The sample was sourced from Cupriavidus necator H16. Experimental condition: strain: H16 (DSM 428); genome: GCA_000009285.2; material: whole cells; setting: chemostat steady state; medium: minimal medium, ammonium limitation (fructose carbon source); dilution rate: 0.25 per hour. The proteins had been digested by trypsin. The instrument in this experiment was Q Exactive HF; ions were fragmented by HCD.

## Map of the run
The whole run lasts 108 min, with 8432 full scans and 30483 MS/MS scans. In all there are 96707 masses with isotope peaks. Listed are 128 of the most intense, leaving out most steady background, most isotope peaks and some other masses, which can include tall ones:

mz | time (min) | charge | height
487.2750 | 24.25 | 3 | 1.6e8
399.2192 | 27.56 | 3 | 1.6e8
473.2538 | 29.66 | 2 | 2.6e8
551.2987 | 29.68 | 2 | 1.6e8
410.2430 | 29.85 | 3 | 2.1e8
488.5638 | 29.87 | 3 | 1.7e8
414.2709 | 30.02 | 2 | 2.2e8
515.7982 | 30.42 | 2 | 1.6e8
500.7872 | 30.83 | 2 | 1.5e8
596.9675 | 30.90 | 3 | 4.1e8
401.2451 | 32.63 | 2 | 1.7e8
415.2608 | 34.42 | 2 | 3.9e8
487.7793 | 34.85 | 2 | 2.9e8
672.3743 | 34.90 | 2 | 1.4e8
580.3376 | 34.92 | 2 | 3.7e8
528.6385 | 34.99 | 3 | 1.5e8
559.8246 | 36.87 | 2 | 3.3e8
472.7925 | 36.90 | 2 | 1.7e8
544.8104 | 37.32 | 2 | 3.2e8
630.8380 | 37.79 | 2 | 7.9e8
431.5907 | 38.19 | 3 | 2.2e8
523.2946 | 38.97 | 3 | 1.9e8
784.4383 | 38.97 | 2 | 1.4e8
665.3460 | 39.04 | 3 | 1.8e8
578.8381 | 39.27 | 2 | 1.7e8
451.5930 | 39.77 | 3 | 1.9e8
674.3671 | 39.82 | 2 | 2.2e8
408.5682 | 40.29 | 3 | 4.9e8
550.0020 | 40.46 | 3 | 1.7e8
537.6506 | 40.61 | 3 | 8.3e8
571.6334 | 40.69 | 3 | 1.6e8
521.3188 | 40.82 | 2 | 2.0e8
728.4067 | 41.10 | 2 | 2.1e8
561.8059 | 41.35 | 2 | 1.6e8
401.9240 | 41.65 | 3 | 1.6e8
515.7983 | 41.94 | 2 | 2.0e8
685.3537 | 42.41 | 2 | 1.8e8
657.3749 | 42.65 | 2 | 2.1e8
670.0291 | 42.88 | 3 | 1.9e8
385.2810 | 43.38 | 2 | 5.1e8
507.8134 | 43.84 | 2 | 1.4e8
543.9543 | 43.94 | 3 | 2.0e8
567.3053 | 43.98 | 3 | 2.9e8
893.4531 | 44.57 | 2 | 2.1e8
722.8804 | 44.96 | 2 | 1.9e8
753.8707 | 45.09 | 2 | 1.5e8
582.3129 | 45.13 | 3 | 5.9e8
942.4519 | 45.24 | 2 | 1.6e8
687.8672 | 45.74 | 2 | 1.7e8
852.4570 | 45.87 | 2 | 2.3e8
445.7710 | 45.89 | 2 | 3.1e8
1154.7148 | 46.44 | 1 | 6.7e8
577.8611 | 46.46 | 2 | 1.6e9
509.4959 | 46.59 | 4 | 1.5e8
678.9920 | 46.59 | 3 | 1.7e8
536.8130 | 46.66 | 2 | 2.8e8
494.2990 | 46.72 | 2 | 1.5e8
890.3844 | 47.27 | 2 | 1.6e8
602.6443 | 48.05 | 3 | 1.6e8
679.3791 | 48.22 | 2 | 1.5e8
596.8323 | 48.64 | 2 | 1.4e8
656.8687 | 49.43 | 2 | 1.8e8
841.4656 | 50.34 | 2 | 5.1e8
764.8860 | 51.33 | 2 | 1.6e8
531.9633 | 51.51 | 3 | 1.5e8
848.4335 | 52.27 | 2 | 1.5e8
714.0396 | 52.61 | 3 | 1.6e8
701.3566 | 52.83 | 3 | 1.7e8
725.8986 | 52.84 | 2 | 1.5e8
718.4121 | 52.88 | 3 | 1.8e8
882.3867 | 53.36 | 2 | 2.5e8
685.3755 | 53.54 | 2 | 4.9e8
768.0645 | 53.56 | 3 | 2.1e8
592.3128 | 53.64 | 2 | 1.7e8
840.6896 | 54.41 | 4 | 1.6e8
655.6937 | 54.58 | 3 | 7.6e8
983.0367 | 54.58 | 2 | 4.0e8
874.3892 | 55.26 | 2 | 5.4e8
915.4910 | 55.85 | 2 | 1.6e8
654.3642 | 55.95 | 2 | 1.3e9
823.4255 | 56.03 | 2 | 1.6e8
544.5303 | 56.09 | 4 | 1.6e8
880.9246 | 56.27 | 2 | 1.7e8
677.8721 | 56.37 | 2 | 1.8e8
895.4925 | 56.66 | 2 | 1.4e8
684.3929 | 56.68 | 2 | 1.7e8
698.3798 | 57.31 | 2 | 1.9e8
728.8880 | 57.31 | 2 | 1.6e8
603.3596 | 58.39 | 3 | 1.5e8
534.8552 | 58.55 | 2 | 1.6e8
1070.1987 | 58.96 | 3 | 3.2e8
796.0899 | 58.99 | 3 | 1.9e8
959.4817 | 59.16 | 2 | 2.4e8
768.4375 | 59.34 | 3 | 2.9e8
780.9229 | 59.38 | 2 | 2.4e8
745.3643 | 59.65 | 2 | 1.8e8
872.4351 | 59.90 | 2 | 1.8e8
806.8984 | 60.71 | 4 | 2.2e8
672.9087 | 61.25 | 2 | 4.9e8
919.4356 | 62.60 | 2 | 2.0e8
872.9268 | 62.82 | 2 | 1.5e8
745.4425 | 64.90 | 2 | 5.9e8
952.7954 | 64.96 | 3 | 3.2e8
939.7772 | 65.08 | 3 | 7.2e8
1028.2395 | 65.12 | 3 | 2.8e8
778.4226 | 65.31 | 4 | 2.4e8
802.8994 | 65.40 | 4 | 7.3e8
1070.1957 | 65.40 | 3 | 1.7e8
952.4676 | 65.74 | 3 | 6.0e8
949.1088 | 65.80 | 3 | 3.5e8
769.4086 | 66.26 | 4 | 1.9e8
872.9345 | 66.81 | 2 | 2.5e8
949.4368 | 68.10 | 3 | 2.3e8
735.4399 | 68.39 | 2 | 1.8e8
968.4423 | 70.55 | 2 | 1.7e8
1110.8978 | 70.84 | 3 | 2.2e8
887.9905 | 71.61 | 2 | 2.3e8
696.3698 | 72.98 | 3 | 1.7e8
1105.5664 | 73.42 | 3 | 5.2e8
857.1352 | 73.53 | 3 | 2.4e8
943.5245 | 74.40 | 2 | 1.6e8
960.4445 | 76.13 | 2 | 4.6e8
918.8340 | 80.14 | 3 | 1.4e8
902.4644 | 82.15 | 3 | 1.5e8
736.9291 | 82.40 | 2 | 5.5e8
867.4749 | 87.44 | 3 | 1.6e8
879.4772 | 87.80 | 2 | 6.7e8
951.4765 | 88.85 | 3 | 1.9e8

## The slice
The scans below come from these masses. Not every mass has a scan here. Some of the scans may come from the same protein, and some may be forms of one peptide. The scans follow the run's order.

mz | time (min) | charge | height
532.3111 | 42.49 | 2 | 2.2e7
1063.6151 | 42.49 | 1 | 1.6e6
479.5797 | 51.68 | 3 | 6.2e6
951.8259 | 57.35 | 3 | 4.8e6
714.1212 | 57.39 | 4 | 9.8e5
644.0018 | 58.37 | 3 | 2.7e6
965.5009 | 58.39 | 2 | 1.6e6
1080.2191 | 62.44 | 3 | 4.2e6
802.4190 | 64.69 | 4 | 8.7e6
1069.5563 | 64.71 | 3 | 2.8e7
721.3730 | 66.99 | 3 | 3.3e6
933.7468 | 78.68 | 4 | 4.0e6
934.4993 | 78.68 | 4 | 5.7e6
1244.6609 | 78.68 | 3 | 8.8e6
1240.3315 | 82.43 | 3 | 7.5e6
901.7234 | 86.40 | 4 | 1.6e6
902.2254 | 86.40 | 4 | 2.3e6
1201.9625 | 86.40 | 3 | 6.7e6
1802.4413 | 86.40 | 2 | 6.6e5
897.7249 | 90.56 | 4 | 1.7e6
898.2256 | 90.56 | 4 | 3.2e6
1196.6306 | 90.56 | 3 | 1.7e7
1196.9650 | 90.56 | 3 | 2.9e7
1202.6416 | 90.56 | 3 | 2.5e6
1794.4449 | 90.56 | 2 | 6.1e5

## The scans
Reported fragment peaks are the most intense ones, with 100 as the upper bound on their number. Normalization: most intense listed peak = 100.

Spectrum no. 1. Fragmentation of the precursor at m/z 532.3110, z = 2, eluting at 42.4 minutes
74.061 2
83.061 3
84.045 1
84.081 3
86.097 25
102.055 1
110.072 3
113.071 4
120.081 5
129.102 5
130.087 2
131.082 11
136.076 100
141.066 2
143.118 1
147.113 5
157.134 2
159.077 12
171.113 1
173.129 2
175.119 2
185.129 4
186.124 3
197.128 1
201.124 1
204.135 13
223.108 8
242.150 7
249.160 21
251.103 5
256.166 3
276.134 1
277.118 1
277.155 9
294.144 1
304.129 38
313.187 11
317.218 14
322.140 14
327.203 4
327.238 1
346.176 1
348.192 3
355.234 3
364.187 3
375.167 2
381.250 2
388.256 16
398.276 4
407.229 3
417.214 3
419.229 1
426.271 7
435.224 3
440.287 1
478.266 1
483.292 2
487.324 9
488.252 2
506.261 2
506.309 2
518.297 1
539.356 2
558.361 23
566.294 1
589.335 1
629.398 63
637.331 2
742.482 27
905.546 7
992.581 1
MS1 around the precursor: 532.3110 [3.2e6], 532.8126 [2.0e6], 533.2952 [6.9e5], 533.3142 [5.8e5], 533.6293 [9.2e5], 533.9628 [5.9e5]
Plausible peptides: {"ASYLAAVALGK": "very high"}
Annotation: y1 +K at 147.113, y2 +G at 204.135, y3 +L at 317.218, y4 +A at 388.256, y5 +V at 487.324, y6 +A at 558.361, y7 +A at 629.398, y8 +L at 742.482, y9 +Y at 905.546, y10 +S at 992.581, b2 +AS at 159.077, b3 +Y at 322.140, b4 +L at 435.224, b5 +A at 506.261, y1-H2O at 129.102, y1-NH3 at 130.087, y2-H2O at 186.124, b2-H2O at 141.066, b3-H2O at 304.129, b4-H2O at 417.214, b5-H2O at 488.252, a2 at 131.082, a3 at 294.144, a4 at 407.229, a5 at 478.266, internal AV-CO at 143.118, internal LA-CO at 157.134, internal AV at 171.113, internal LA at 185.129, internal SY-CO at 223.108, internal AAV at 242.150, internal YL-CO at 249.160, internal SY at 251.103, internal LAA at 256.166, internal YL at 277.155, internal AAVA at 313.187, internal SYL-H2O at 346.176, internal YLA at 348.192, internal LAAV at 355.234, internal SYL at 364.187, internal YLAA at 419.229, imm K-NH3 at 84.081, imm L/I at 86.097, imm Y at 136.076

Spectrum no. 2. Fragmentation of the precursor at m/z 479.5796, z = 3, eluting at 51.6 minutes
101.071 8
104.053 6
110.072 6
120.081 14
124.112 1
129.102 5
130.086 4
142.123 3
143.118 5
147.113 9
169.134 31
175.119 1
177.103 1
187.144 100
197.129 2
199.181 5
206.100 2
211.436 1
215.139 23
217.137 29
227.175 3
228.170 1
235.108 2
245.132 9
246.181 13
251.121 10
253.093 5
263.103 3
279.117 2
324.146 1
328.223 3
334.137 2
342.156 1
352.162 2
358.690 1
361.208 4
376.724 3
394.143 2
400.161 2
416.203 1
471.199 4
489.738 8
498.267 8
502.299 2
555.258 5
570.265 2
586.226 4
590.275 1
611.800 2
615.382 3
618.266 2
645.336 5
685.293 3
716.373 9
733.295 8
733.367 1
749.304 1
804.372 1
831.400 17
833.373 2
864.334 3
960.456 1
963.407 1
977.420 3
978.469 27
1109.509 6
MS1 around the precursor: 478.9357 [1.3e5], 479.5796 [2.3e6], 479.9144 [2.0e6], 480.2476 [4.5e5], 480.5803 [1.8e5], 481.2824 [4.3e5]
Plausible peptides: {"TLLMFDAFHDVK": "very high"}
Annotation: y1 +K at 147.113, y2 +V at 246.181, y3 +D at 361.208, y4 +H at 498.267, y5 +F at 645.336, y6 +A at 716.373, y6^2+ at 358.690, y7 +D at 831.400, y7^2+ at 416.203, y8 +F at 978.469, y8^2+ at 489.738, y9 +M at 1109.509, y9^2+ at 555.258, y10^2+ +L at 611.800, b2 +TL at 215.139, b3 +L at 328.223, y1-H2O at 129.102, y1-NH3 at 130.086, y2-H2O at 228.170, y8-H2O at 960.456, b2-H2O at 197.129, a2 at 187.144, internal LL-CO at 199.181, internal LM-CO at 217.137, internal LL at 227.175, internal FD-CO at 235.108, internal LM at 245.132, internal MF-CO at 251.121, internal HD at 253.093, internal FD at 263.103, internal MF at 279.117, internal FDA at 334.137, internal HDV at 352.162, internal MFD at 394.143, internal FHD at 400.161, internal DAFH at 471.199, imm M at 104.053, imm H at 110.072, imm F at 120.081

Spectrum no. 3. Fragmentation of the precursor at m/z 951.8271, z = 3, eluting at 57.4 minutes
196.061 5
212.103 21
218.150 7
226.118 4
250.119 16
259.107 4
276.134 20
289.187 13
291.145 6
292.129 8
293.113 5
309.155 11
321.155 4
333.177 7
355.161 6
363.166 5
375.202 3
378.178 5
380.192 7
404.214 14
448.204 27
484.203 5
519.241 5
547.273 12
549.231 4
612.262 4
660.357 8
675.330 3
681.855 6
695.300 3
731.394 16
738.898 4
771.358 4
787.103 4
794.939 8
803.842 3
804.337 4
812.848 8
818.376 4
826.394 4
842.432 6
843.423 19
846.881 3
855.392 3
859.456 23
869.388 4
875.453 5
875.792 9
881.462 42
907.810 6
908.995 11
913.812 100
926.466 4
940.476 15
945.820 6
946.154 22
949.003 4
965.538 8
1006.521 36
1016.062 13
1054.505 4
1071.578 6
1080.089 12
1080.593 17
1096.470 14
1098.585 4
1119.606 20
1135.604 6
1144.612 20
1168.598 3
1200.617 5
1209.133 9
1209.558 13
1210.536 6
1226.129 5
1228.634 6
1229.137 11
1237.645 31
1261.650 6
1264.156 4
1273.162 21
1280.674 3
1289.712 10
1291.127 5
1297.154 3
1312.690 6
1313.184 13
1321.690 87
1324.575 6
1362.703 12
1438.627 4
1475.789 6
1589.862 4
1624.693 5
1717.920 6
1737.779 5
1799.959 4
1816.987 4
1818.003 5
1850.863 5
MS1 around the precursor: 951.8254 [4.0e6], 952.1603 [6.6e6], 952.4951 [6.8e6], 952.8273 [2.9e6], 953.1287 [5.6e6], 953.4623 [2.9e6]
Plausible peptides: {"NPPAGEEQTLVELITYRVPAGVDDAAK": "very high"}
Annotation: y2 +AK at 218.150, y3 +A at 289.187, y4 +D at 404.214, y5 +D at 519.241, y7 +GV at 675.330, y9 +PA at 843.423, y11 +RV at 1098.585, y12 +Y at 1261.650, y13 +T at 1362.703, y13^2+ at 681.855, y14 +I at 1475.789, y15^2+ +L at 794.939, y16 +E at 1717.920, y16^2+ at 859.456, y17 +V at 1816.987, y17^2+ at 908.995, y18^2+ +L at 965.538, y19^2+ +T at 1016.062, y20^2+ +Q at 1080.089, y21^2+ +E at 1144.612, y22^2+ +E at 1209.133, y23^2+ +G at 1237.645, y24^2+ +A at 1273.162, y25^2+ +P at 1321.690, y25^3+ at 881.462, y26^3+ +P at 913.812, b2 +NP at 212.103, b3 +P at 309.155, b4 +A at 380.192, b7 +GEE at 695.300, y9-NH3 at 826.394, y17-NH3 at 1799.959, y20-NH3^2+ at 1071.578, y21-H2O^2+ at 1135.604, y22-NH3^2+ at 1200.617, y23-H2O^2+ at 1228.634, y23-NH3^2+ at 1229.137, y24-H2O^2+ at 1264.156, y25-H2O^2+ at 1312.690, y25-NH3^2+ at 1313.184, b3-H2O at 291.145, b3-NH3 at 292.129, b4-NH3 at 363.166, b6-NH3 at 549.231, p-H2O^3+ at 945.820, p-NH3^3+ at 946.154, internal PAG at 226.118, internal PAGE at 355.161, internal PAGEE at 484.203, internal PAGEEQ at 612.262, y20^2+ isotope at 1080.593, y17 isotope at 1818.003

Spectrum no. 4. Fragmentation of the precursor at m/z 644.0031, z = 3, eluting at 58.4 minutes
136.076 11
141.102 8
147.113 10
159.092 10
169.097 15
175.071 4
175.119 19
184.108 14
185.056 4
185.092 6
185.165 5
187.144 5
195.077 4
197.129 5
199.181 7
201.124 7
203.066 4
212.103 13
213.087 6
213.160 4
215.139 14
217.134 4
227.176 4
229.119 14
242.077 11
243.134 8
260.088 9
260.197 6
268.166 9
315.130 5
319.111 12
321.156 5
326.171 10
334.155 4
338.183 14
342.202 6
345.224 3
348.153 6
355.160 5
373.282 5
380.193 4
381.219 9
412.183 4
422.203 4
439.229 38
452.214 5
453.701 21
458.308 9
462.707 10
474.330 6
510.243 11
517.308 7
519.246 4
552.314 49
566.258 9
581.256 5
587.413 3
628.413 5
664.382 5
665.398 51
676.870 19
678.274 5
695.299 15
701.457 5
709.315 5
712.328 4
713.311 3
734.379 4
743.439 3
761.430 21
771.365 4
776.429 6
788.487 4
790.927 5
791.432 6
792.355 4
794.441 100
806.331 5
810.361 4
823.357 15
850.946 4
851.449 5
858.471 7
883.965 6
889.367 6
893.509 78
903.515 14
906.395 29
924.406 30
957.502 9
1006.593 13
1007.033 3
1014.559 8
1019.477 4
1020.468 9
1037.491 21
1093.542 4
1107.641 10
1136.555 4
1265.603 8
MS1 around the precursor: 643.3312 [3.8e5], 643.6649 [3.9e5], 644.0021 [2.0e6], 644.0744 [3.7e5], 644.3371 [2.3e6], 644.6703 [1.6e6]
Relative to scan 3, the neutral mass is about 923.47 Da lighter. Recurring here: that scan's b2, b4 and b7. Shifted by that mass: scan 3's y11 to 175.119 (y1 here), y12 to 338.183 (y2 here), y13 to 439.229 (y3 here), y14 to 552.314 (y4 here), y16 to 794.441 (y6 here).
Plausible peptides: {"NPPAGEEQTLVELITYR": "high"}
Annotation: y1 +R at 175.119, y2 +Y at 338.183, y3 +T at 439.229, y4 +I at 552.314, y5 +L at 665.398, y6 +E at 794.441, y7 +V at 893.509, y8 +L at 1006.593, y9 +T at 1107.641, b2 +NP at 212.103, b4 +PA at 380.193, b6 +GE at 566.258, b7 +E at 695.299, b8 +Q at 823.357, b9 +T at 924.406, b10 +L at 1037.491, b11 +V at 1136.555, b12 +E at 1265.603, y2-NH3 at 321.156, y3-NH3 at 422.203, y6-H2O at 776.429, y15-H2O^2+ at 850.946, b2-NH3 at 195.077, b7-NH3 at 678.274, b8-NH3 at 806.331, b9-H2O at 906.395, b10-H2O at 1019.477, b10-NH3 at 1020.468, a2 at 184.108, internal PA-CO at 141.102, internal PA at 169.097, internal LV-CO at 185.165, internal TL-CO at 187.144, internal TL-H2O at 197.129, internal LI-CO at 199.181, internal VE-CO at 201.124, internal LV at 213.160, internal TL at 215.139, internal LI at 227.176, internal VE at 229.119, internal EL at 243.134, internal LVE at 342.202, internal PAGE at 355.160, internal PPAGE at 452.214, internal PPAGEE at 581.256, imm Y at 136.076, y15-H2O^2+ isotope at 851.449

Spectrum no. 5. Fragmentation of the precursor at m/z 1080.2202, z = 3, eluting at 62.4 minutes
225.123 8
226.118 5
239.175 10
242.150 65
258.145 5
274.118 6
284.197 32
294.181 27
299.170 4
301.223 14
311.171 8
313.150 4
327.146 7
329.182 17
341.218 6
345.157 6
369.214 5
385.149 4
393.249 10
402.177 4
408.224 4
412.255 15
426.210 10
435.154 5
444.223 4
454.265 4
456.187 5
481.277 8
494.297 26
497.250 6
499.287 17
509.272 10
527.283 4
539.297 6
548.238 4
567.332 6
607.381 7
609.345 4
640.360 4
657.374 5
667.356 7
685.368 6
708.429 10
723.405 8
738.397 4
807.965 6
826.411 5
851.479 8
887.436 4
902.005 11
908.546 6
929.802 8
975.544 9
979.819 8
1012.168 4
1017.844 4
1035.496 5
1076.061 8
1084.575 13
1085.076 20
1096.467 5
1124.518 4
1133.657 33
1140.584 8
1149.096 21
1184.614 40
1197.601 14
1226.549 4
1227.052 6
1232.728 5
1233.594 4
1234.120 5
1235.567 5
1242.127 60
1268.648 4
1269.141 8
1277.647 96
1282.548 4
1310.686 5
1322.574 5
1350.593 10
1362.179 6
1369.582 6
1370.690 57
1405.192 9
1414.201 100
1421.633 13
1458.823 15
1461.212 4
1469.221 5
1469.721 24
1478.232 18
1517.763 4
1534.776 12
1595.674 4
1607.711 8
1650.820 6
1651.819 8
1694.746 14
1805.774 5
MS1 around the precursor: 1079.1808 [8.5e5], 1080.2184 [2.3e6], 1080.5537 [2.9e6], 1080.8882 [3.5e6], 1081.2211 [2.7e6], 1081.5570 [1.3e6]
Plausible peptides: {"AVLQSWADAEW[+31.9898]FTSRPEVPQSLTITVFK": "high"}
Annotation: y2 +FK at 294.181, y3 +V at 393.249, y4 +T at 494.297, y5 +I at 607.381, y6 +T at 708.429, y8 +SL at 908.546, y10 +PQ at 1133.657, y10^2+ at 567.332, y11 +V at 1232.728, y13 +PE at 1458.823, y14^2+ +R at 807.965, y15^2+ +S at 851.479, y16^2+ +T at 902.005, y17^2+ +F at 975.544, y18^2+ +W[+31.9898] at 1084.575, y19^2+ +E at 1149.096, y20^2+ +A at 1184.614, y21^2+ +D at 1242.127, y22^2+ +A at 1277.647, y23^2+ +W at 1370.690, y24^2+ +S at 1414.201, y25^2+ +Q at 1478.232, y26^2+ +L at 1534.776, b3 +AVL at 284.197, b4 +Q at 412.255, b5 +S at 499.287, b6 +W at 685.368, y18-NH3^2+ at 1076.061, y19-NH3^2+ at 1140.584, y22-H2O^2+ at 1268.648, y22-NH3^2+ at 1269.141, y23-NH3^2+ at 1362.179, y24-H2O^2+ at 1405.192, y25-H2O^2+ at 1469.221, y25-NH3^2+ at 1469.721, b5-H2O at 481.277, b6-H2O at 667.356, b7-H2O at 738.397, b14-NH3 at 1607.711, a6 at 657.374, internal PQ at 226.118, internal LQ at 242.150, internal SW at 274.118, internal LQS-H2O at 311.171, internal PQS at 313.150, internal SWA-H2O at 327.146, internal LQS at 329.182, internal VLQ at 341.218, internal SWA at 345.157, internal QSW at 402.177, internal PQSLT at 527.283, y18^2+ isotope at 1085.076

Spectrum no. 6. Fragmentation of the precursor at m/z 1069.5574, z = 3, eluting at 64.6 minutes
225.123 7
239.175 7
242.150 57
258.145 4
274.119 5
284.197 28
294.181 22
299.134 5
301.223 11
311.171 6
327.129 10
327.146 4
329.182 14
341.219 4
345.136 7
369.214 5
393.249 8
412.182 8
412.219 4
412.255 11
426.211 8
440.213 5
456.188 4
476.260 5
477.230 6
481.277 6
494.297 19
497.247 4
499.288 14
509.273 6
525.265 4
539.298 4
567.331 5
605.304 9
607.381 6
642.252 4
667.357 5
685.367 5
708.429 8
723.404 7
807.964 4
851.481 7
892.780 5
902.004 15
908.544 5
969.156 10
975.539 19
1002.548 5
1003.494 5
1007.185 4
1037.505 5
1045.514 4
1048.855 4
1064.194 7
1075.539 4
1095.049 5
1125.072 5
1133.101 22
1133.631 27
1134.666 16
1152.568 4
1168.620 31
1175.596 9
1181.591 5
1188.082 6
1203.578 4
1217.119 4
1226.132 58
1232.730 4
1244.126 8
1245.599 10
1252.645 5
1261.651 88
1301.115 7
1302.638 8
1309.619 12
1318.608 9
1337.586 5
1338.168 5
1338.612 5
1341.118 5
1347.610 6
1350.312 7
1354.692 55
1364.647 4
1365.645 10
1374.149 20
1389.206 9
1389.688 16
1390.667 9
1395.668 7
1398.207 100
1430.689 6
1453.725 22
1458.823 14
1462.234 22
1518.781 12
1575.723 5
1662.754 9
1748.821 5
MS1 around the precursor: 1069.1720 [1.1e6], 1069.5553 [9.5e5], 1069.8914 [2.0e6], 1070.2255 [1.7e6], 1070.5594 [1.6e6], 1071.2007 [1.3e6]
Relative to scan 5, this peptide measures about 31.99 Da lighter. Recurring here: that scan's y8, y10^2+, y11, y13, y14^2+, y15^2+, y16^2+ and y17^2+. Shifted by that mass, divided by the ion's charge: that scan's y19^2+ to 1133.101, y20^2+ to 1168.620, y21^2+ to 1226.132, y22^2+ to 1261.651, y23^2+ to 1354.692.
Plausible peptides: {"AVLQSWADAEWFTSRPEVPQSLTITVFK": "very high"}
Annotation: y2 +FK at 294.181, y3 +V at 393.249, y4 +T at 494.297, y5 +I at 607.381, y6 +T at 708.429, y8 +SL at 908.544, y10^2+ +PQ at 567.331, y11 +V at 1232.730, y13 +PE at 1458.823, y14^2+ +R at 807.964, y15^2+ +S at 851.481, y16^2+ +T at 902.004, y17^2+ +F at 975.539, y19^2+ +EW at 1133.101, y20^2+ +A at 1168.620, y21^2+ +D at 1226.132, y22^2+ +A at 1261.651, y23^2+ +W at 1354.692, y24^2+ +S at 1398.207, y25^2+ +Q at 1462.234, y26^2+ +L at 1518.781, b3 +AVL at 284.197, b4 +Q at 412.255, b5 +S at 499.288, b6 +W at 685.367, b18^2+ at 1037.505, y21-H2O^2+ at 1217.119, y22-H2O^2+ at 1252.645, y24-H2O^2+ at 1389.206, y24-NH3^2+ at 1389.688, y25-NH3^2+ at 1453.725, b5-H2O at 481.277, b6-H2O at 667.357, b14-NH3 at 1575.723, internal LQ at 242.150, internal SW at 274.119, internal LQS-H2O at 311.171, internal LQS at 329.182, internal VLQ at 341.219, internal VPQS at 412.219

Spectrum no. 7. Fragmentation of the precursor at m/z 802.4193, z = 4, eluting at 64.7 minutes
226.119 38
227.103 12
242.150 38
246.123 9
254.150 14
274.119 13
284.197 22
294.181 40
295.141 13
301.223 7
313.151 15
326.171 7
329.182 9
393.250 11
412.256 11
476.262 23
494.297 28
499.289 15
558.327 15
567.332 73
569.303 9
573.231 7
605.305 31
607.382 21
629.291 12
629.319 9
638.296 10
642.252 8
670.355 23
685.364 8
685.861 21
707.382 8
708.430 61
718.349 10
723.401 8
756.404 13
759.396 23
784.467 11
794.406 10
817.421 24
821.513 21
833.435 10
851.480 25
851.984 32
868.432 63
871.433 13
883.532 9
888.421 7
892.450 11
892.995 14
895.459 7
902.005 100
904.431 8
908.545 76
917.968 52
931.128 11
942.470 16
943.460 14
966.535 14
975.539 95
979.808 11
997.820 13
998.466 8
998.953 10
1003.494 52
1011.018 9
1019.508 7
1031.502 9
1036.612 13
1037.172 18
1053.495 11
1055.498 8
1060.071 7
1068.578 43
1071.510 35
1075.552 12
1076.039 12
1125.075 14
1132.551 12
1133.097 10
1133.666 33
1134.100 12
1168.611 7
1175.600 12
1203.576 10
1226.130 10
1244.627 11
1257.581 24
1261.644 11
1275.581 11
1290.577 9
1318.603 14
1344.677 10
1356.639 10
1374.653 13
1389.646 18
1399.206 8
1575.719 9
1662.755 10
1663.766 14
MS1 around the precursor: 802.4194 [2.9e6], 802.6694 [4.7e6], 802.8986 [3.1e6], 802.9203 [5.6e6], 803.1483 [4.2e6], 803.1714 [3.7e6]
Same neutral mass as scan 6, at another charge and at about the same time. The peaks in common include scan 6's y10^2+, y15^2+, y16^2+, y17^2+, y19^2+, y20^2+, y21^2+ and y22^2+.
Plausible peptides: {"AVLQSWADAEWFTSRPEVPQSLTITVFK": "very high"}
Annotation: y2 +FK at 294.181, y3 +V at 393.250, y4 +T at 494.297, y5 +I at 607.382, y6 +T at 708.430, y7 +L at 821.513, y8 +S at 908.545, y9 +Q at 1036.612, y10 +P at 1133.666, y10^2+ at 567.332, y15^2+ at 851.480, y16^2+ +T at 902.005, y17^2+ +F at 975.539, y18^2+ +W at 1068.578, y19^2+ +E at 1133.097, y20^2+ +A at 1168.611, y21^2+ +D at 1226.130, y22^2+ +A at 1261.644, b3 +AVL at 284.197, b4 +Q at 412.256, b5 +S at 499.289, b6 +W at 685.364, b7 +A at 756.404, b8 +D at 871.433, b9 +A at 942.470, b10 +E at 1071.510, b11 +W at 1257.581, y10-H2O^2+ at 558.327, y16-H2O^2+ at 892.995, y17-H2O^2+ at 966.535, y18-NH3^2+ at 1060.071, b10-H2O at 1053.495, b14-NH3 at 1575.719, b25-NH3^2+ at 1399.206, internal PQ at 226.119, internal PE at 227.103, internal LQ at 242.150, internal SW-CO at 246.123, internal SW at 274.119, internal PQS-H2O at 295.141, internal PQS at 313.151, internal PEV at 326.171, internal LQS at 329.182, y15^2+ isotope at 851.984

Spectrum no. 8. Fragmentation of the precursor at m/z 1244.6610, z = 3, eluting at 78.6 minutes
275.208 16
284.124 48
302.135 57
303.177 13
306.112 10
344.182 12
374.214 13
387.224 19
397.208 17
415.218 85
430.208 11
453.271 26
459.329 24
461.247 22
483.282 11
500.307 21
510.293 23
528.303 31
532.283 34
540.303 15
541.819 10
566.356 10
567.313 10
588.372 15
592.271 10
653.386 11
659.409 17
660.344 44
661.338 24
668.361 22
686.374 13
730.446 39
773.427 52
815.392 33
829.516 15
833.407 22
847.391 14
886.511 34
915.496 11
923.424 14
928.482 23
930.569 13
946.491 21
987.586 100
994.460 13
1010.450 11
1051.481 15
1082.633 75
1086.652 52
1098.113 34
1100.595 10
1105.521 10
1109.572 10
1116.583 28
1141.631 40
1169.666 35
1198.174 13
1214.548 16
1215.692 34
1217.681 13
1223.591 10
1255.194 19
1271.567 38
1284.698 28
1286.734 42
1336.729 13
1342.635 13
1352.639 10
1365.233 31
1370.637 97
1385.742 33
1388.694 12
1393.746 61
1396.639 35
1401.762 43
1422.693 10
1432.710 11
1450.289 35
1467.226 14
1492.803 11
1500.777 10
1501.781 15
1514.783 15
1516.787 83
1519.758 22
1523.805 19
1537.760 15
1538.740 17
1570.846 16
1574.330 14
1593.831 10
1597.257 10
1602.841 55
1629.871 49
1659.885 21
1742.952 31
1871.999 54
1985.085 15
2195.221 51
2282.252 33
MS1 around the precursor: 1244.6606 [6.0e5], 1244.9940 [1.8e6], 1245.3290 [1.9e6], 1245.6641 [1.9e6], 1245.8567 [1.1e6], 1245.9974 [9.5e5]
Plausible peptides: {"ATELLGTM[+15.9949]LGGYNISPLIELLDDAEVGTVAAEALKK": "very high"}
Annotation: y2 +KK at 275.208, y4 +AL at 459.329, y5 +E at 588.372, y6 +A at 659.409, y7 +A at 730.446, y8 +V at 829.516, y9 +T at 930.569, y10 +G at 987.586, y11 +V at 1086.652, y12 +E at 1215.692, y13 +A at 1286.734, y14 +D at 1401.762, y15 +D at 1516.787, y16 +L at 1629.871, y17 +L at 1742.952, y18 +E at 1871.999, y19 +I at 1985.085, y21 +PL at 2195.221, y21^2+ at 1098.113, y22 +S at 2282.252, y22^2+ at 1141.631, y23^2+ +I at 1198.174, y24^2+ +N at 1255.194, y25^2+ +Y at 1336.729, y26^2+ +G at 1365.233, y27^2+ +G at 1393.746, y28^2+ +L at 1450.289, y29^2+ +M[+15.9949] at 1523.805, y30^2+ +T at 1574.330, y31^2+ +G at 1602.841, b3 +ATE at 302.135, b4 +L at 415.218, b5 +L at 528.303, b7 +GT at 686.374, b8 +M[+15.9949] at 833.407, b9 +L at 946.491, b12 +GGY at 1223.591, b15 +NIS at 1537.760, y31-CH4SO^2+ at 1570.846, y31-H2O^2+ at 1593.831, b3-H2O at 284.124, b4-H2O at 397.208, b5-H2O at 510.293, b6-H2O at 567.313, b7-H2O at 668.361, b8-H2O at 815.392, b9-H2O at 928.482, b14-H2O at 1432.710, b15-H2O at 1519.758, a4 at 387.224, a5 at 500.307, internal GTM[+15.9949] at 306.112, internal TEL at 344.182, internal PLIE at 453.271, internal PLIEL at 566.356

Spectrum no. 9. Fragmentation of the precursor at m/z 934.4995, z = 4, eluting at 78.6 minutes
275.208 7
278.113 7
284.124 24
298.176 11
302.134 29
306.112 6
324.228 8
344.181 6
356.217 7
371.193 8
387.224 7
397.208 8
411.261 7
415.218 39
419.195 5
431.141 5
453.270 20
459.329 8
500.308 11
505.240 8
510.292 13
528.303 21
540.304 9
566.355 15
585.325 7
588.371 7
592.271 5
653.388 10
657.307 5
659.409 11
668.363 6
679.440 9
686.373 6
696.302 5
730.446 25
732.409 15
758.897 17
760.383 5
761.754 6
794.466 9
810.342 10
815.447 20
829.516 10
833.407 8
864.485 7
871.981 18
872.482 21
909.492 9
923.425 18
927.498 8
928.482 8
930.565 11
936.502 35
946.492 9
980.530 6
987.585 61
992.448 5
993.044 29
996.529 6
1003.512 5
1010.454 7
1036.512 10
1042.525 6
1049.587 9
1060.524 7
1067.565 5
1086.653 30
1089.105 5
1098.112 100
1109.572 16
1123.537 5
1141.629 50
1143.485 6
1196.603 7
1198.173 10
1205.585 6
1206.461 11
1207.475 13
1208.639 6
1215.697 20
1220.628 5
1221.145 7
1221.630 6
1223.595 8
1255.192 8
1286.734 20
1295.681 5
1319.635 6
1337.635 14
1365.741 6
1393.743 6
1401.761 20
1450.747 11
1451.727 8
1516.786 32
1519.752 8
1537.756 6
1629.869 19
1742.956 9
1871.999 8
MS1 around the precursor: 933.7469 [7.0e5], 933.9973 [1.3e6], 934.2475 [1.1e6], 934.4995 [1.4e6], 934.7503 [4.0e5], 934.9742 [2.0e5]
Plausible peptides: {"ATELLGTM[+15.9949]LGGYNISPLIELLDDAEVGTVAAEALKK picked at isotope +3": "very high"}
Annotation: y2 +KK at 275.208, y4 +AL at 459.329, y5 +E at 588.371, y6 +A at 659.409, y7 +A at 730.446, y8 +V at 829.516, y9 +T at 930.565, y10 +G at 987.585, y11 +V at 1086.653, y12 +E at 1215.697, y13 +A at 1286.734, y14 +D at 1401.761, y15 +D at 1516.786, y15^2+ at 758.897, y16 +L at 1629.869, y17 +L at 1742.956, y17^2+ at 871.981, y18 +E at 1871.999, y18^2+ at 936.502, y19^2+ +I at 993.044, y20^2+ +L at 1049.587, y21^2+ +P at 1098.112, y21^3+ at 732.409, y22^2+ +S at 1141.629, y23^2+ +I at 1198.173, y24^2+ +N at 1255.192, y27^2+ +GGY at 1393.743, b3 +ATE at 302.134, b4 +L at 415.218, b5 +L at 528.303, b6 +G at 585.325, b7 +T at 686.373, b8 +M[+15.9949] at 833.407, b9 +L at 946.492, b10 +G at 1003.512, b12 +GY at 1223.595, b13 +N at 1337.635, b15 +IS at 1537.756, y18-H2O^2+ at 927.498, y21-H2O^2+ at 1089.105, b3-H2O at 284.124, b4-H2O at 397.208, b5-H2O at 510.292, b7-H2O at 668.363, b9-H2O at 928.482, b11-H2O at 1042.525, b12-H2O at 1205.585, b13-H2O at 1319.635, b15-H2O at 1519.752, a4 at 387.224, a5 at 500.308, internal YN at 278.113, internal ISP at 298.176, internal GTM[+15.9949] at 306.112, internal PLI at 324.228, internal TEL at 344.181, internal ELL at 356.217, internal VAAE at 371.193, internal ISPL at 411.261, internal LGTM[+15.9949] at 419.195, internal DDAE at 431.141, internal PLIE at 453.270, internal PLIEL at 566.355, internal PLIELL at 679.440, y17^2+ isotope at 872.482

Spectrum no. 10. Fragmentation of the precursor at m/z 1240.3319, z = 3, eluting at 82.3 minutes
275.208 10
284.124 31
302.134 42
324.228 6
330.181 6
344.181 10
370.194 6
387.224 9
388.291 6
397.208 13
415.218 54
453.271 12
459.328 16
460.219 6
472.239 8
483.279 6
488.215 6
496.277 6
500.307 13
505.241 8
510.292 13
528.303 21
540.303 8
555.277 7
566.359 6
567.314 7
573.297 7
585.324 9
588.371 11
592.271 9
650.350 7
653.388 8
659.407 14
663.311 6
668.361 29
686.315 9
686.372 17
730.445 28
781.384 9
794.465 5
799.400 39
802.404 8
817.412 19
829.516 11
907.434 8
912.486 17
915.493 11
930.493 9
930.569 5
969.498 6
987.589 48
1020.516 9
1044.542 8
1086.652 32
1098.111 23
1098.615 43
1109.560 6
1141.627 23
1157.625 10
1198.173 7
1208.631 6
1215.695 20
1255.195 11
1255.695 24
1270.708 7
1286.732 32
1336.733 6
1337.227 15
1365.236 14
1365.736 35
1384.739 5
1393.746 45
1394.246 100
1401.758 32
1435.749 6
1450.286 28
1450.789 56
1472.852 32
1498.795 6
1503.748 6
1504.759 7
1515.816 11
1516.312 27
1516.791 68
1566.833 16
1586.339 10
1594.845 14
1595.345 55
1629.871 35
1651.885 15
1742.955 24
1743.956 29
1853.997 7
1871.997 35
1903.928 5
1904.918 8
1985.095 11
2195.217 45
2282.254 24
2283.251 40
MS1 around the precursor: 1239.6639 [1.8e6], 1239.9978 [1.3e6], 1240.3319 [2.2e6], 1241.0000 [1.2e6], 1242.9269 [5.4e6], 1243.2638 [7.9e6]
Plausible peptides: {"ATELLGTMLGGYNISPLIELLDDAEVGTVAAEALKK picked at isotope +3": "very high"}
Annotation: y2 +KK at 275.208, y3 +L at 388.291, y4 +A at 459.328, y5 +E at 588.371, y6 +A at 659.407, y7 +A at 730.445, y8 +V at 829.516, y9 +T at 930.569, y10 +G at 987.589, y11 +V at 1086.652, y12 +E at 1215.695, y13 +A at 1286.732, y14 +D at 1401.758, y15 +D at 1516.791, y16 +L at 1629.871, y17 +L at 1742.955, y18 +E at 1871.997, y19 +I at 1985.095, y21 +PL at 2195.217, y21^2+ at 1098.111, y22 +S at 2282.254, y22^2+ at 1141.627, y23^2+ +I at 1198.173, y24^2+ +N at 1255.195, y25^2+ +Y at 1336.733, y26^2+ +G at 1365.236, y27^2+ +G at 1393.746, y28^2+ +L at 1450.286, y29^2+ +M at 1515.816, y31^2+ +GT at 1594.845, b3 +ATE at 302.134, b4 +L at 415.218, b5 +L at 528.303, b6 +G at 585.324, b7 +T at 686.372, b8 +M at 817.412, b9 +L at 930.493, b11 +GG at 1044.542, y14-NH3 at 1384.739, y18-H2O at 1853.997, y31-NH3^2+ at 1586.339, b3-H2O at 284.124, b4-H2O at 397.208, b5-H2O at 510.292, b6-H2O at 567.314, b7-H2O at 668.361, b8-H2O at 799.400, b9-H2O at 912.486, b15-H2O at 1503.748, a4 at 387.224, a5 at 500.307, internal PLI at 324.228, internal TEL at 344.181, internal PLIE at 453.271, internal PLIEL at 566.359, y21^2+ isotope at 1098.615, y24^2+ isotope at 1255.695, y25^2+ isotope at 1337.227, y26^2+ isotope at 1365.736, y27^2+ isotope at 1394.246, y28^2+ isotope at 1450.789, b15-H2O isotope at 1504.759, y29^2+ isotope at 1516.312, y31^2+ isotope at 1595.345, y17 isotope at 1743.956, y22 isotope at 2283.251

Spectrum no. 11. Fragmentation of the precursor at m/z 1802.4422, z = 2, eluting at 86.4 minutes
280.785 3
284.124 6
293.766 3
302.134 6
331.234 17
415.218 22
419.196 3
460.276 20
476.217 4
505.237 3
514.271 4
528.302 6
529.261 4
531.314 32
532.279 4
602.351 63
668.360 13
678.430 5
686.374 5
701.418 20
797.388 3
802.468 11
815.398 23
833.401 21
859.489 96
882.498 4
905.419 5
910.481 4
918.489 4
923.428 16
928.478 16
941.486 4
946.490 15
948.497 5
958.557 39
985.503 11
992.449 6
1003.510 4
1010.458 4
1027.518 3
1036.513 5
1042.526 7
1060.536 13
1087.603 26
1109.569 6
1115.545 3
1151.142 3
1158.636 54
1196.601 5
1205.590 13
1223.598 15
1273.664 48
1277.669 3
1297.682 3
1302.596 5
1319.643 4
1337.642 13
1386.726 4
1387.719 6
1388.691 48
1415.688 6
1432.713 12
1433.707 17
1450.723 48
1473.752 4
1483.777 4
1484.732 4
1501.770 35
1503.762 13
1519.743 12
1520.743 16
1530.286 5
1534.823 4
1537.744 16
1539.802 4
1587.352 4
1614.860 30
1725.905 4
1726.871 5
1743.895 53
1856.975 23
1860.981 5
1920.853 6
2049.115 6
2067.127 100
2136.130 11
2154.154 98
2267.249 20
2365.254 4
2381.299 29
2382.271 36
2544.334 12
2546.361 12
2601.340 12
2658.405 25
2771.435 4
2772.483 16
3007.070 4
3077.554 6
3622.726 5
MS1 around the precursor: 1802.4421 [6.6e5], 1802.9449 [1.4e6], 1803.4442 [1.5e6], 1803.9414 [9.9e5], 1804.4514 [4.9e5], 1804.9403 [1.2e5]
Relative to scan 8, the neutral mass is about 128.09 Da lighter. The peaks in common include scan 8's b3, b4, b5, b7, b8, b9, b12 and b15. Moved by the same mass: scan 8's y4 to 331.234 (y3 here), y5 to 460.276 (y4 here), y6 to 531.314 (y5 here), y7 to 602.351 (y6 here), y8 to 701.418 (y7 here).
Plausible peptides: {"ATELLGTM[+15.9949]LGGYNISPLIELLDDAEVGTVAAEALK": "very high"}
Annotation: y3 +ALK at 331.234, y4 +E at 460.276, y5 +A at 531.314, y6 +A at 602.351, y7 +V at 701.418, y8 +T at 802.468, y9 +G at 859.489, y10 +V at 958.557, y11 +E at 1087.603, y12 +A at 1158.636, y13 +D at 1273.664, y14 +D at 1388.691, y15 +L at 1501.770, y16 +L at 1614.860, y17 +E at 1743.895, y18 +I at 1856.975, y20 +PL at 2067.127, y21 +S at 2154.154, y22 +I at 2267.249, y23 +N at 2381.299, y24 +Y at 2544.334, y26 +GG at 2658.405, b3 +ATE at 302.134, b4 +L at 415.218, b5 +L at 528.302, b7 +GT at 686.374, b8 +M[+15.9949] at 833.401, b9 +L at 946.490, b10 +G at 1003.510, b11 +G at 1060.536, b12 +Y at 1223.598, b13 +N at 1337.642, b14 +I at 1450.723, b15 +S at 1537.744, b18 +PLI at 1860.981, y15-H2O at 1483.777, y17-H2O at 1725.905, y17-NH3 at 1726.871, y20-H2O at 2049.115, y21-H2O at 2136.130, y30-NH3^2+ at 1530.286, b3-H2O at 284.124, b7-H2O at 668.360, b8-H2O at 815.398, b9-CH4SO at 882.498, b9-H2O at 928.478, b10-H2O at 985.503, b11-H2O at 1042.526, b12-H2O at 1205.590, b13-H2O at 1319.643, b14-CH4SO at 1386.726, b14-H2O at 1432.713, b14-NH3 at 1433.707, b15-CH4SO at 1473.752, b15-H2O at 1519.743, b15-NH3 at 1520.743, internal LGTM[+15.9949] at 419.196, b14-CH4SO isotope at 1387.719

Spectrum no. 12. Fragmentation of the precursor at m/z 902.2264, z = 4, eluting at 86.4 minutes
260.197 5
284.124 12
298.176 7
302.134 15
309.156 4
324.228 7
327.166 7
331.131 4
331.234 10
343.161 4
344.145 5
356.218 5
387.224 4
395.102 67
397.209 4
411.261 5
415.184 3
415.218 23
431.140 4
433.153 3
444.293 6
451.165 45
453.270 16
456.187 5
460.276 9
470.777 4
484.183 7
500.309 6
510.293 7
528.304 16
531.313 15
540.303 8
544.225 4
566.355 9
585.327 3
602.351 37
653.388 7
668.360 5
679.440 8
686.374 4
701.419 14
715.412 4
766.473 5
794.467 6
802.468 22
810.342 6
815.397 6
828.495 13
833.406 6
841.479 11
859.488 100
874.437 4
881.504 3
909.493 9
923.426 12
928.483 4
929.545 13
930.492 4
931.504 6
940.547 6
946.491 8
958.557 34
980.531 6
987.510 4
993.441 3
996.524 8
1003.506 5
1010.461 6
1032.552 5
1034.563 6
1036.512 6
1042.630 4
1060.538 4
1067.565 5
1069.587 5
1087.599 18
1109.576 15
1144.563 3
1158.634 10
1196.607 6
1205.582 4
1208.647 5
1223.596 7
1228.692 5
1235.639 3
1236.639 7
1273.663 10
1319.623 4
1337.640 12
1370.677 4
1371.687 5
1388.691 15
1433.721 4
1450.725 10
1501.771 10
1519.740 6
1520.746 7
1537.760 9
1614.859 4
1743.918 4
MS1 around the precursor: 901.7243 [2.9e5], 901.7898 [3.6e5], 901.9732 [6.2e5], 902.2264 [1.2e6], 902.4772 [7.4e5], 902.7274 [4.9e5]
Plausible peptides: {"ATELLGTM[+15.9949]LGGYNISPLIELLDDAEVGTVAAEALK picked at isotope +2": "very high"}
Annotation: y2 +LK at 260.197, y3 +A at 331.234, y4 +E at 460.276, y5 +A at 531.313, y6 +A at 602.351, y7 +V at 701.419, y8 +T at 802.468, y9 +G at 859.488, y10 +V at 958.557, y11 +E at 1087.599, y12 +A at 1158.634, y13 +D at 1273.663, y14 +D at 1388.691, y15 +L at 1501.771, y16 +L at 1614.859, b3 +ATE at 302.134, b4 +L at 415.218, b5 +L at 528.304, b6 +G at 585.327, b7 +T at 686.374, b8 +M[+15.9949] at 833.406, b9 +L at 946.491, b10 +G at 1003.506, b11 +G at 1060.538, b12 +Y at 1223.596, b13 +N at 1337.640, b14 +I at 1450.725, b15 +S at 1537.760, y9-H2O at 841.479, y10-H2O at 940.547, y10-H2O^2+ at 470.777, y11-H2O at 1069.587, y14-H2O at 1370.677, b3-H2O at 284.124, b4-H2O at 397.209, b5-H2O at 510.293, b7-H2O at 668.360, b8-H2O at 815.397, b9-H2O at 928.483, b12-H2O at 1205.582, b13-H2O at 1319.623, b15-H2O at 1519.740, a4 at 387.224, a5 at 500.309, internal ISP at 298.176, internal PLI at 324.228, internal AAEA at 343.161, internal LDD at 344.145, internal ELL at 356.218, internal ISPL at 411.261, internal LDDA at 415.184, internal DDAE at 431.140, internal PLIE at 453.270, internal PLIEL at 566.355, internal PLIELL at 679.440, y14-H2O isotope at 1371.687, b15-H2O isotope at 1520.746

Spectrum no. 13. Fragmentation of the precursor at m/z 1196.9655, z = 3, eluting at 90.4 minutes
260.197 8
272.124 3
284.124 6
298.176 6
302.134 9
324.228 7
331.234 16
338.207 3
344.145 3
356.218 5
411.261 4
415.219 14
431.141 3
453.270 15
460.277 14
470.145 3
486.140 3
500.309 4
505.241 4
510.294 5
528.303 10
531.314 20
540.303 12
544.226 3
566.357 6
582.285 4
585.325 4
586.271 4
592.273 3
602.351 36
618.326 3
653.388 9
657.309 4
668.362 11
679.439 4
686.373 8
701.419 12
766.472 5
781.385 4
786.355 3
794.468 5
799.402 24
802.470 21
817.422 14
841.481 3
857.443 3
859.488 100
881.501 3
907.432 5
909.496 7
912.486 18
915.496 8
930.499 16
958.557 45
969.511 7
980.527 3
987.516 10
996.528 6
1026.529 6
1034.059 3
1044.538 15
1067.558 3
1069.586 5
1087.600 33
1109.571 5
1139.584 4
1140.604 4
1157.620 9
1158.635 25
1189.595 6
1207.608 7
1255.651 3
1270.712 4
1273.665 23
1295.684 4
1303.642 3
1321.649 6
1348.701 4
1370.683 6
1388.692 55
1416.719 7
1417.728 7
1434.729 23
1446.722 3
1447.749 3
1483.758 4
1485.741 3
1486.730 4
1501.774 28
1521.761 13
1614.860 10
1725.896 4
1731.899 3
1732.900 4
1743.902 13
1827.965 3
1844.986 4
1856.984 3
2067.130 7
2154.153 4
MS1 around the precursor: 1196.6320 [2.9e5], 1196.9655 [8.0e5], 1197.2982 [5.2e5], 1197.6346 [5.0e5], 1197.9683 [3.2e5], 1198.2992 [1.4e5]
Plausible peptides: {"ATELLGTMLGGYNISPLIELLDDAEVGTVAAEALK picked at isotope +1": "very high"}
Annotation: y2 +LK at 260.197, y3 +A at 331.234, y4 +E at 460.277, y5 +A at 531.314, y6 +A at 602.351, y7 +V at 701.419, y8 +T at 802.470, y9 +G at 859.488, y10 +V at 958.557, y11 +E at 1087.600, y12 +A at 1158.635, y13 +D at 1273.665, y14 +D at 1388.692, y15 +L at 1501.774, y16 +L at 1614.860, y17 +E at 1743.902, y18 +I at 1856.984, y20 +PL at 2067.130, y20^2+ at 1034.059, y21 +S at 2154.153, b3 +ATE at 302.134, b4 +L at 415.219, b5 +L at 528.303, b6 +G at 585.325, b7 +T at 686.373, b9 +ML at 930.499, b10 +G at 987.516, b11 +G at 1044.538, b12 +Y at 1207.608, b13 +N at 1321.649, b14 +I at 1434.729, b15 +S at 1521.761, b17 +PL at 1731.899, b18 +I at 1844.986, y9-H2O at 841.481, y11-H2O at 1069.586, y13-H2O at 1255.651, y14-H2O at 1370.683, y15-H2O at 1483.758, y17-H2O at 1725.896, b3-H2O at 284.124, b5-H2O at 510.294, b7-H2O at 668.362, b8-H2O at 799.402, b9-H2O at 912.486, b10-H2O at 969.511, b11-H2O at 1026.529, b12-H2O at 1189.595, b13-H2O at 1303.642, b14-H2O at 1416.719, b18-NH3 at 1827.965, a5 at 500.309, internal AAE at 272.124, internal ISP at 298.176, internal PLI at 324.228, internal ELL-H2O at 338.207, internal LDD at 344.145, internal ELL at 356.218, internal ISPL at 411.261, internal DDAE at 431.141, internal PLIE at 453.270, internal PLIEL at 566.357, internal PLIELL at 679.439, b14-H2O isotope at 1417.728, b17 isotope at 1732.900

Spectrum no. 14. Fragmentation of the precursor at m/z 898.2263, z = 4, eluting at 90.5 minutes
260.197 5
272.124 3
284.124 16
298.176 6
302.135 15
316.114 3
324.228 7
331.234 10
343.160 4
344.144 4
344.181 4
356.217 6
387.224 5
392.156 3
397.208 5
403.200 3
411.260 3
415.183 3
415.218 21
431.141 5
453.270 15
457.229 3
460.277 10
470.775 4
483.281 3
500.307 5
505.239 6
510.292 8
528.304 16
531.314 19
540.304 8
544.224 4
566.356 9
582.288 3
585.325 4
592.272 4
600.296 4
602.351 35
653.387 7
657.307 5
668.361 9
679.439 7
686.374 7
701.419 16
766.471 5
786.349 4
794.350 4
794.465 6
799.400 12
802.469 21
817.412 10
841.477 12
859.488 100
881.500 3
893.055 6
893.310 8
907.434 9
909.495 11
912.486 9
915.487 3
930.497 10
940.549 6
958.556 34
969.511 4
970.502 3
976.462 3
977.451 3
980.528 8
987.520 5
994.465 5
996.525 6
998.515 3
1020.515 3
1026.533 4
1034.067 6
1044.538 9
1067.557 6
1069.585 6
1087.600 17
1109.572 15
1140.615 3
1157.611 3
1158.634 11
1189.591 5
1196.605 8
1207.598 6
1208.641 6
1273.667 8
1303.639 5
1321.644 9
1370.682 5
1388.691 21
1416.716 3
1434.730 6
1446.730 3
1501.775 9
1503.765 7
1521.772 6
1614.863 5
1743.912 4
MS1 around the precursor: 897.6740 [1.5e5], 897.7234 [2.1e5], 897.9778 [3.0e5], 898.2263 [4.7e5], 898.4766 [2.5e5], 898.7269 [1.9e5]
Plausible peptides: {"ATELLGTMLGGYNISPLIELLDDAEVGTVAAEALK picked at isotope +2": "very high"}
Annotation: y2 +LK at 260.197, y3 +A at 331.234, y4 +E at 460.277, y5 +A at 531.314, y6 +A at 602.351, y7 +V at 701.419, y8 +T at 802.469, y9 +G at 859.488, y10 +V at 958.556, y11 +E at 1087.600, y12 +A at 1158.634, y13 +D at 1273.667, y14 +D at 1388.691, y15 +L at 1501.775, y16 +L at 1614.863, y17 +E at 1743.912, y20^2+ +PLI at 1034.067, b3 +ATE at 302.135, b4 +L at 415.218, b5 +L at 528.304, b6 +G at 585.325, b7 +T at 686.374, b8 +M at 817.412, b9 +L at 930.497, b10 +G at 987.520, b11 +G at 1044.538, b12 +Y at 1207.598, b13 +N at 1321.644, b14 +I at 1434.730, b15 +S at 1521.772, y9-H2O at 841.477, y10-H2O at 940.549, y10-H2O^2+ at 470.775, y11-H2O at 1069.585, y14-H2O at 1370.682, b3-H2O at 284.124, b4-H2O at 397.208, b5-H2O at 510.292, b7-H2O at 668.361, b8-H2O at 799.400, b9-H2O at 912.486, b10-H2O at 969.511, b11-H2O at 1026.533, b12-H2O at 1189.591, b13-H2O at 1303.639, b14-H2O at 1416.716, b15-H2O at 1503.765, a4 at 387.224, a5 at 500.307, internal AAE at 272.124, internal ISP at 298.176, internal DAE at 316.114, internal PLI at 324.228, internal AAEA at 343.160, internal LDD at 344.144, internal TEL at 344.181, internal ELL at 356.217, internal GGYN at 392.156, internal LGTM at 403.200, internal ISPL at 411.260, internal LDDA at 415.183, internal DDAE at 431.141, internal PLIE at 453.270, internal LLDD at 457.229, internal PLIEL at 566.356, internal PLIELL at 679.439

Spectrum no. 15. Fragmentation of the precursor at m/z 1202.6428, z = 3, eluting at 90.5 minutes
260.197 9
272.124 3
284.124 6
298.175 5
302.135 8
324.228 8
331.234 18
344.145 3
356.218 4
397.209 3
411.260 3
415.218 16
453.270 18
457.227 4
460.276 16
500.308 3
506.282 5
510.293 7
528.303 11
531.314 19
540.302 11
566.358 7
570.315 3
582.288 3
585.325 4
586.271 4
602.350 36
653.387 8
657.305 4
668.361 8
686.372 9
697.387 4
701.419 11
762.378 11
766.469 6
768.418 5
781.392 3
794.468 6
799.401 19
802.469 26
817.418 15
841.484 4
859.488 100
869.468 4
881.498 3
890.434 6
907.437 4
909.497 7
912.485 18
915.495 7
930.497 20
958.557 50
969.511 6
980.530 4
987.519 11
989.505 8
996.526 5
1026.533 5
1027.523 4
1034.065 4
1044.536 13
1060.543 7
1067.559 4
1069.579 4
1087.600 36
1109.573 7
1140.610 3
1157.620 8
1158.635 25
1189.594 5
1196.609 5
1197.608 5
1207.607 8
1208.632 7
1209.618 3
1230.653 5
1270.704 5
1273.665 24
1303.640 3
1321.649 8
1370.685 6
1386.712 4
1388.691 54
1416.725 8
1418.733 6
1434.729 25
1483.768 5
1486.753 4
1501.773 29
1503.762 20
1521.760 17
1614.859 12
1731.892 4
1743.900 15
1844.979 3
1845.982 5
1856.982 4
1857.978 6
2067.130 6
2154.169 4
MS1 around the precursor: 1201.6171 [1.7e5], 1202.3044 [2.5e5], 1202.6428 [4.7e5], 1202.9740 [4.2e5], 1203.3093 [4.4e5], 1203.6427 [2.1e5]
Plausible peptides: {"ATELLGTMLGGYNISP[+15.9949]LIELLDDAEVGTVAAEALK picked at isotope +2": "high"}
Annotation: y2 +LK at 260.197, y3 +A at 331.234, y4 +E at 460.276, y5 +A at 531.314, y6 +A at 602.350, y7 +V at 701.419, y8 +T at 802.469, y9 +G at 859.488, y10 +V at 958.557, y11 +E at 1087.600, y12 +A at 1158.635, y13 +D at 1273.665, y14 +D at 1388.691, y15 +L at 1501.773, y16 +L at 1614.859, y17 +E at 1743.900, y18 +I at 1856.982, b3 +ATE at 302.135, b4 +L at 415.218, b5 +L at 528.303, b6 +G at 585.325, b7 +T at 686.372, b8 +M at 817.418, b9 +L at 930.497, b10 +G at 987.519, b11 +G at 1044.536, b12 +Y at 1207.607, b13 +N at 1321.649, b14 +I at 1434.729, b15 +S at 1521.760, y9-H2O at 841.484, y11-H2O at 1069.579, y14-H2O at 1370.685, y15-H2O at 1483.768, b3-H2O at 284.124, b4-H2O at 397.209, b5-H2O at 510.293, b7-H2O at 668.361, b8-H2O at 799.401, b9-H2O at 912.485, b10-H2O at 969.511, b11-H2O at 1026.533, b12-H2O at 1189.594, b13-H2O at 1303.640, b14-H2O at 1416.725, b15-H2O at 1503.762, a5 at 500.308, internal AAE at 272.124, internal LDD at 344.145, internal ELL at 356.218, internal LLDD at 457.227, y18 isotope at 1857.978

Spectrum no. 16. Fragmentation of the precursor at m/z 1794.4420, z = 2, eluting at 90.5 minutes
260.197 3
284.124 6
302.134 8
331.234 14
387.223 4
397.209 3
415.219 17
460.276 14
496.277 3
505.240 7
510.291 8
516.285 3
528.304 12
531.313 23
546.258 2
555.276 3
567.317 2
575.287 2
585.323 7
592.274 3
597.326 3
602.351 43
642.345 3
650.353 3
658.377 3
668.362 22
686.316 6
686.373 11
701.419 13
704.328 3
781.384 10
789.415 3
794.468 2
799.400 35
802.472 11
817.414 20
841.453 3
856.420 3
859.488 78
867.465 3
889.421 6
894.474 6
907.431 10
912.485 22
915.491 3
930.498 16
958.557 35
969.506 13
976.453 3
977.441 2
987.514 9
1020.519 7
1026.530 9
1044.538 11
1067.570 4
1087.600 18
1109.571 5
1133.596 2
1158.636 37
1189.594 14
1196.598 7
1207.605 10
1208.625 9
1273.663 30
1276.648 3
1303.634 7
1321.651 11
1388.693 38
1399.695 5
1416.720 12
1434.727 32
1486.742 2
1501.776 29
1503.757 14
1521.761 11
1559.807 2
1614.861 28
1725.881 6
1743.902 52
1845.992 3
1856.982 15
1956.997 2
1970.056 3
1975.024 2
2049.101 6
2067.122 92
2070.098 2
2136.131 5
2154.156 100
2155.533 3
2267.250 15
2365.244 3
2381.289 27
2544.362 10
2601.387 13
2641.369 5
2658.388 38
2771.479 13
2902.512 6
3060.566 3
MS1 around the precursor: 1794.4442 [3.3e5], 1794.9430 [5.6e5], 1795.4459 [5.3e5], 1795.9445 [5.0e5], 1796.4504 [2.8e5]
Compared with scan 11, the neutral mass is about 16.00 Da lighter. The peaks in common include that scan's y17, y18, y20, y21, y22, y23, y24 and y26. Moved by the same mass: scan 11's b8 to 817.414, b9 to 930.498, b10 to 987.514, b11 to 1044.538, b12 to 1207.605.
Plausible peptides: {"ATELLGTMLGGYNISPLIELLDDAEVGTVAAEALK": "very high"}
Annotation: y2 +LK at 260.197, y3 +A at 331.234, y4 +E at 460.276, y5 +A at 531.313, y6 +A at 602.351, y7 +V at 701.419, y8 +T at 802.472, y9 +G at 859.488, y10 +V at 958.557, y11 +E at 1087.600, y12 +A at 1158.636, y13 +D at 1273.663, y14 +D at 1388.693, y15 +L at 1501.776, y16 +L at 1614.861, y17 +E at 1743.902, y18 +I at 1856.982, y19 +L at 1970.056, y20 +P at 2067.122, y21 +S at 2154.156, y22 +I at 2267.250, y23 +N at 2381.289, y24 +Y at 2544.362, y25 +G at 2601.387, y26 +G at 2658.388, y27 +L at 2771.479, y28 +M at 2902.512, y30 +GT at 3060.566, b3 +ATE at 302.134, b4 +L at 415.219, b5 +L at 528.304, b6 +G at 585.323, b7 +T at 686.373, b8 +M at 817.414, b9 +L at 930.498, b10 +G at 987.514, b11 +G at 1044.538, b12 +Y at 1207.605, b13 +N at 1321.651, b14 +I at 1434.727, b15 +S at 1521.761, y17-H2O at 1725.881, y20-H2O at 2049.101, y21-H2O at 2136.131, y26-NH3 at 2641.369, b3-H2O at 284.124, b4-H2O at 397.209, b5-H2O at 510.291, b6-H2O at 567.317, b7-H2O at 668.362, b8-H2O at 799.400, b9-H2O at 912.485, b10-H2O at 969.506, b11-H2O at 1026.530, b12-H2O at 1189.594, b13-H2O at 1303.634, b14-H2O at 1416.720, b15-H2O at 1503.757, b19-NH3 at 1956.997, b20-NH3 at 2070.098, a4 at 387.223, a7 at 658.377, a8 at 789.415

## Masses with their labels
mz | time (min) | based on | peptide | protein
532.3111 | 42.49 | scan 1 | ASYLAAVALGK | acnB
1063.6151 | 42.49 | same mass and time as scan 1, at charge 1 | ASYLAAVALGK | acnB
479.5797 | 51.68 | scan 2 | TLLMFDAFHDVK | acnB
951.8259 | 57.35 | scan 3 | NPPAGEEQTLVELITYRVPAGVDDAAK | acnB
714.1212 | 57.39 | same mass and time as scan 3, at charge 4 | NPPAGEEQTLVELITYRVPAGVDDAAK | acnB
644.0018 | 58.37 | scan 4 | NPPAGEEQTLVELITYR | acnB
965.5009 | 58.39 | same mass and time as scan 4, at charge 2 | NPPAGEEQTLVELITYR | acnB
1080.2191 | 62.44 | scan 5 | AVLQSWADAEW[+31.9898]FTSRPEVPQSLTITVFK | acnB
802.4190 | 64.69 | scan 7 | AVLQSWADAEWFTSRPEVPQSLTITVFK | acnB
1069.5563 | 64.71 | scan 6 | AVLQSWADAEWFTSRPEVPQSLTITVFK | acnB
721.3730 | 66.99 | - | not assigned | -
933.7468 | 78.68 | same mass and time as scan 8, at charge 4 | ATELLGTM[+15.9949]LGGYNISPLIELLDDAEVGTVAAEALKK | acnB
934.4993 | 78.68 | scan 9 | ATELLGTM[+15.9949]LGGYNISPLIELLDDAEVGTVAAEALKK picked at isotope +3 | acnB
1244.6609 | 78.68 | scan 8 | ATELLGTM[+15.9949]LGGYNISPLIELLDDAEVGTVAAEALKK | acnB
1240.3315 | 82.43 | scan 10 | ATELLGTMLGGYNISPLIELLDDAEVGTVAAEALKK picked at isotope +3 | acnB
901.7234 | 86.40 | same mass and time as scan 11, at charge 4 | ATELLGTM[+15.9949]LGGYNISPLIELLDDAEVGTVAAEALK | acnB
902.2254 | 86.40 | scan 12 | ATELLGTM[+15.9949]LGGYNISPLIELLDDAEVGTVAAEALK picked at isotope +2 | acnB
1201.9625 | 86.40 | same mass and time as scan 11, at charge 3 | ATELLGTM[+15.9949]LGGYNISPLIELLDDAEVGTVAAEALK | acnB
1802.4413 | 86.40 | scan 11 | ATELLGTM[+15.9949]LGGYNISPLIELLDDAEVGTVAAEALK | acnB
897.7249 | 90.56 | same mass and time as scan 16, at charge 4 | ATELLGTMLGGYNISPLIELLDDAEVGTVAAEALK | acnB
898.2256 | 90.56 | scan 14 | ATELLGTMLGGYNISPLIELLDDAEVGTVAAEALK picked at isotope +2 | acnB
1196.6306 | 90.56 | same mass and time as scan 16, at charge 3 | ATELLGTMLGGYNISPLIELLDDAEVGTVAAEALK | acnB
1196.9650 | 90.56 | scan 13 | ATELLGTMLGGYNISPLIELLDDAEVGTVAAEALK picked at isotope +1 | acnB
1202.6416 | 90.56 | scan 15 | ATELLGTMLGGYNISP[+15.9949]LIELLDDAEVGTVAAEALK picked at isotope +2 | acnB
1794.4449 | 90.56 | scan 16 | ATELLGTMLGGYNISPLIELLDDAEVGTVAAEALK | acnB

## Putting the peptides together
- Scans 1, 2, 3, 4, 5, 6, 7, 8, 9, 10, 11, 12, 13, 14, 15 and 16: 7 peptides of Aconitate hydratase B (acnB, Q0K3Q9). These scans cover residues 36-62, 65-75, 86-133 and 145-172 of its 863 residues.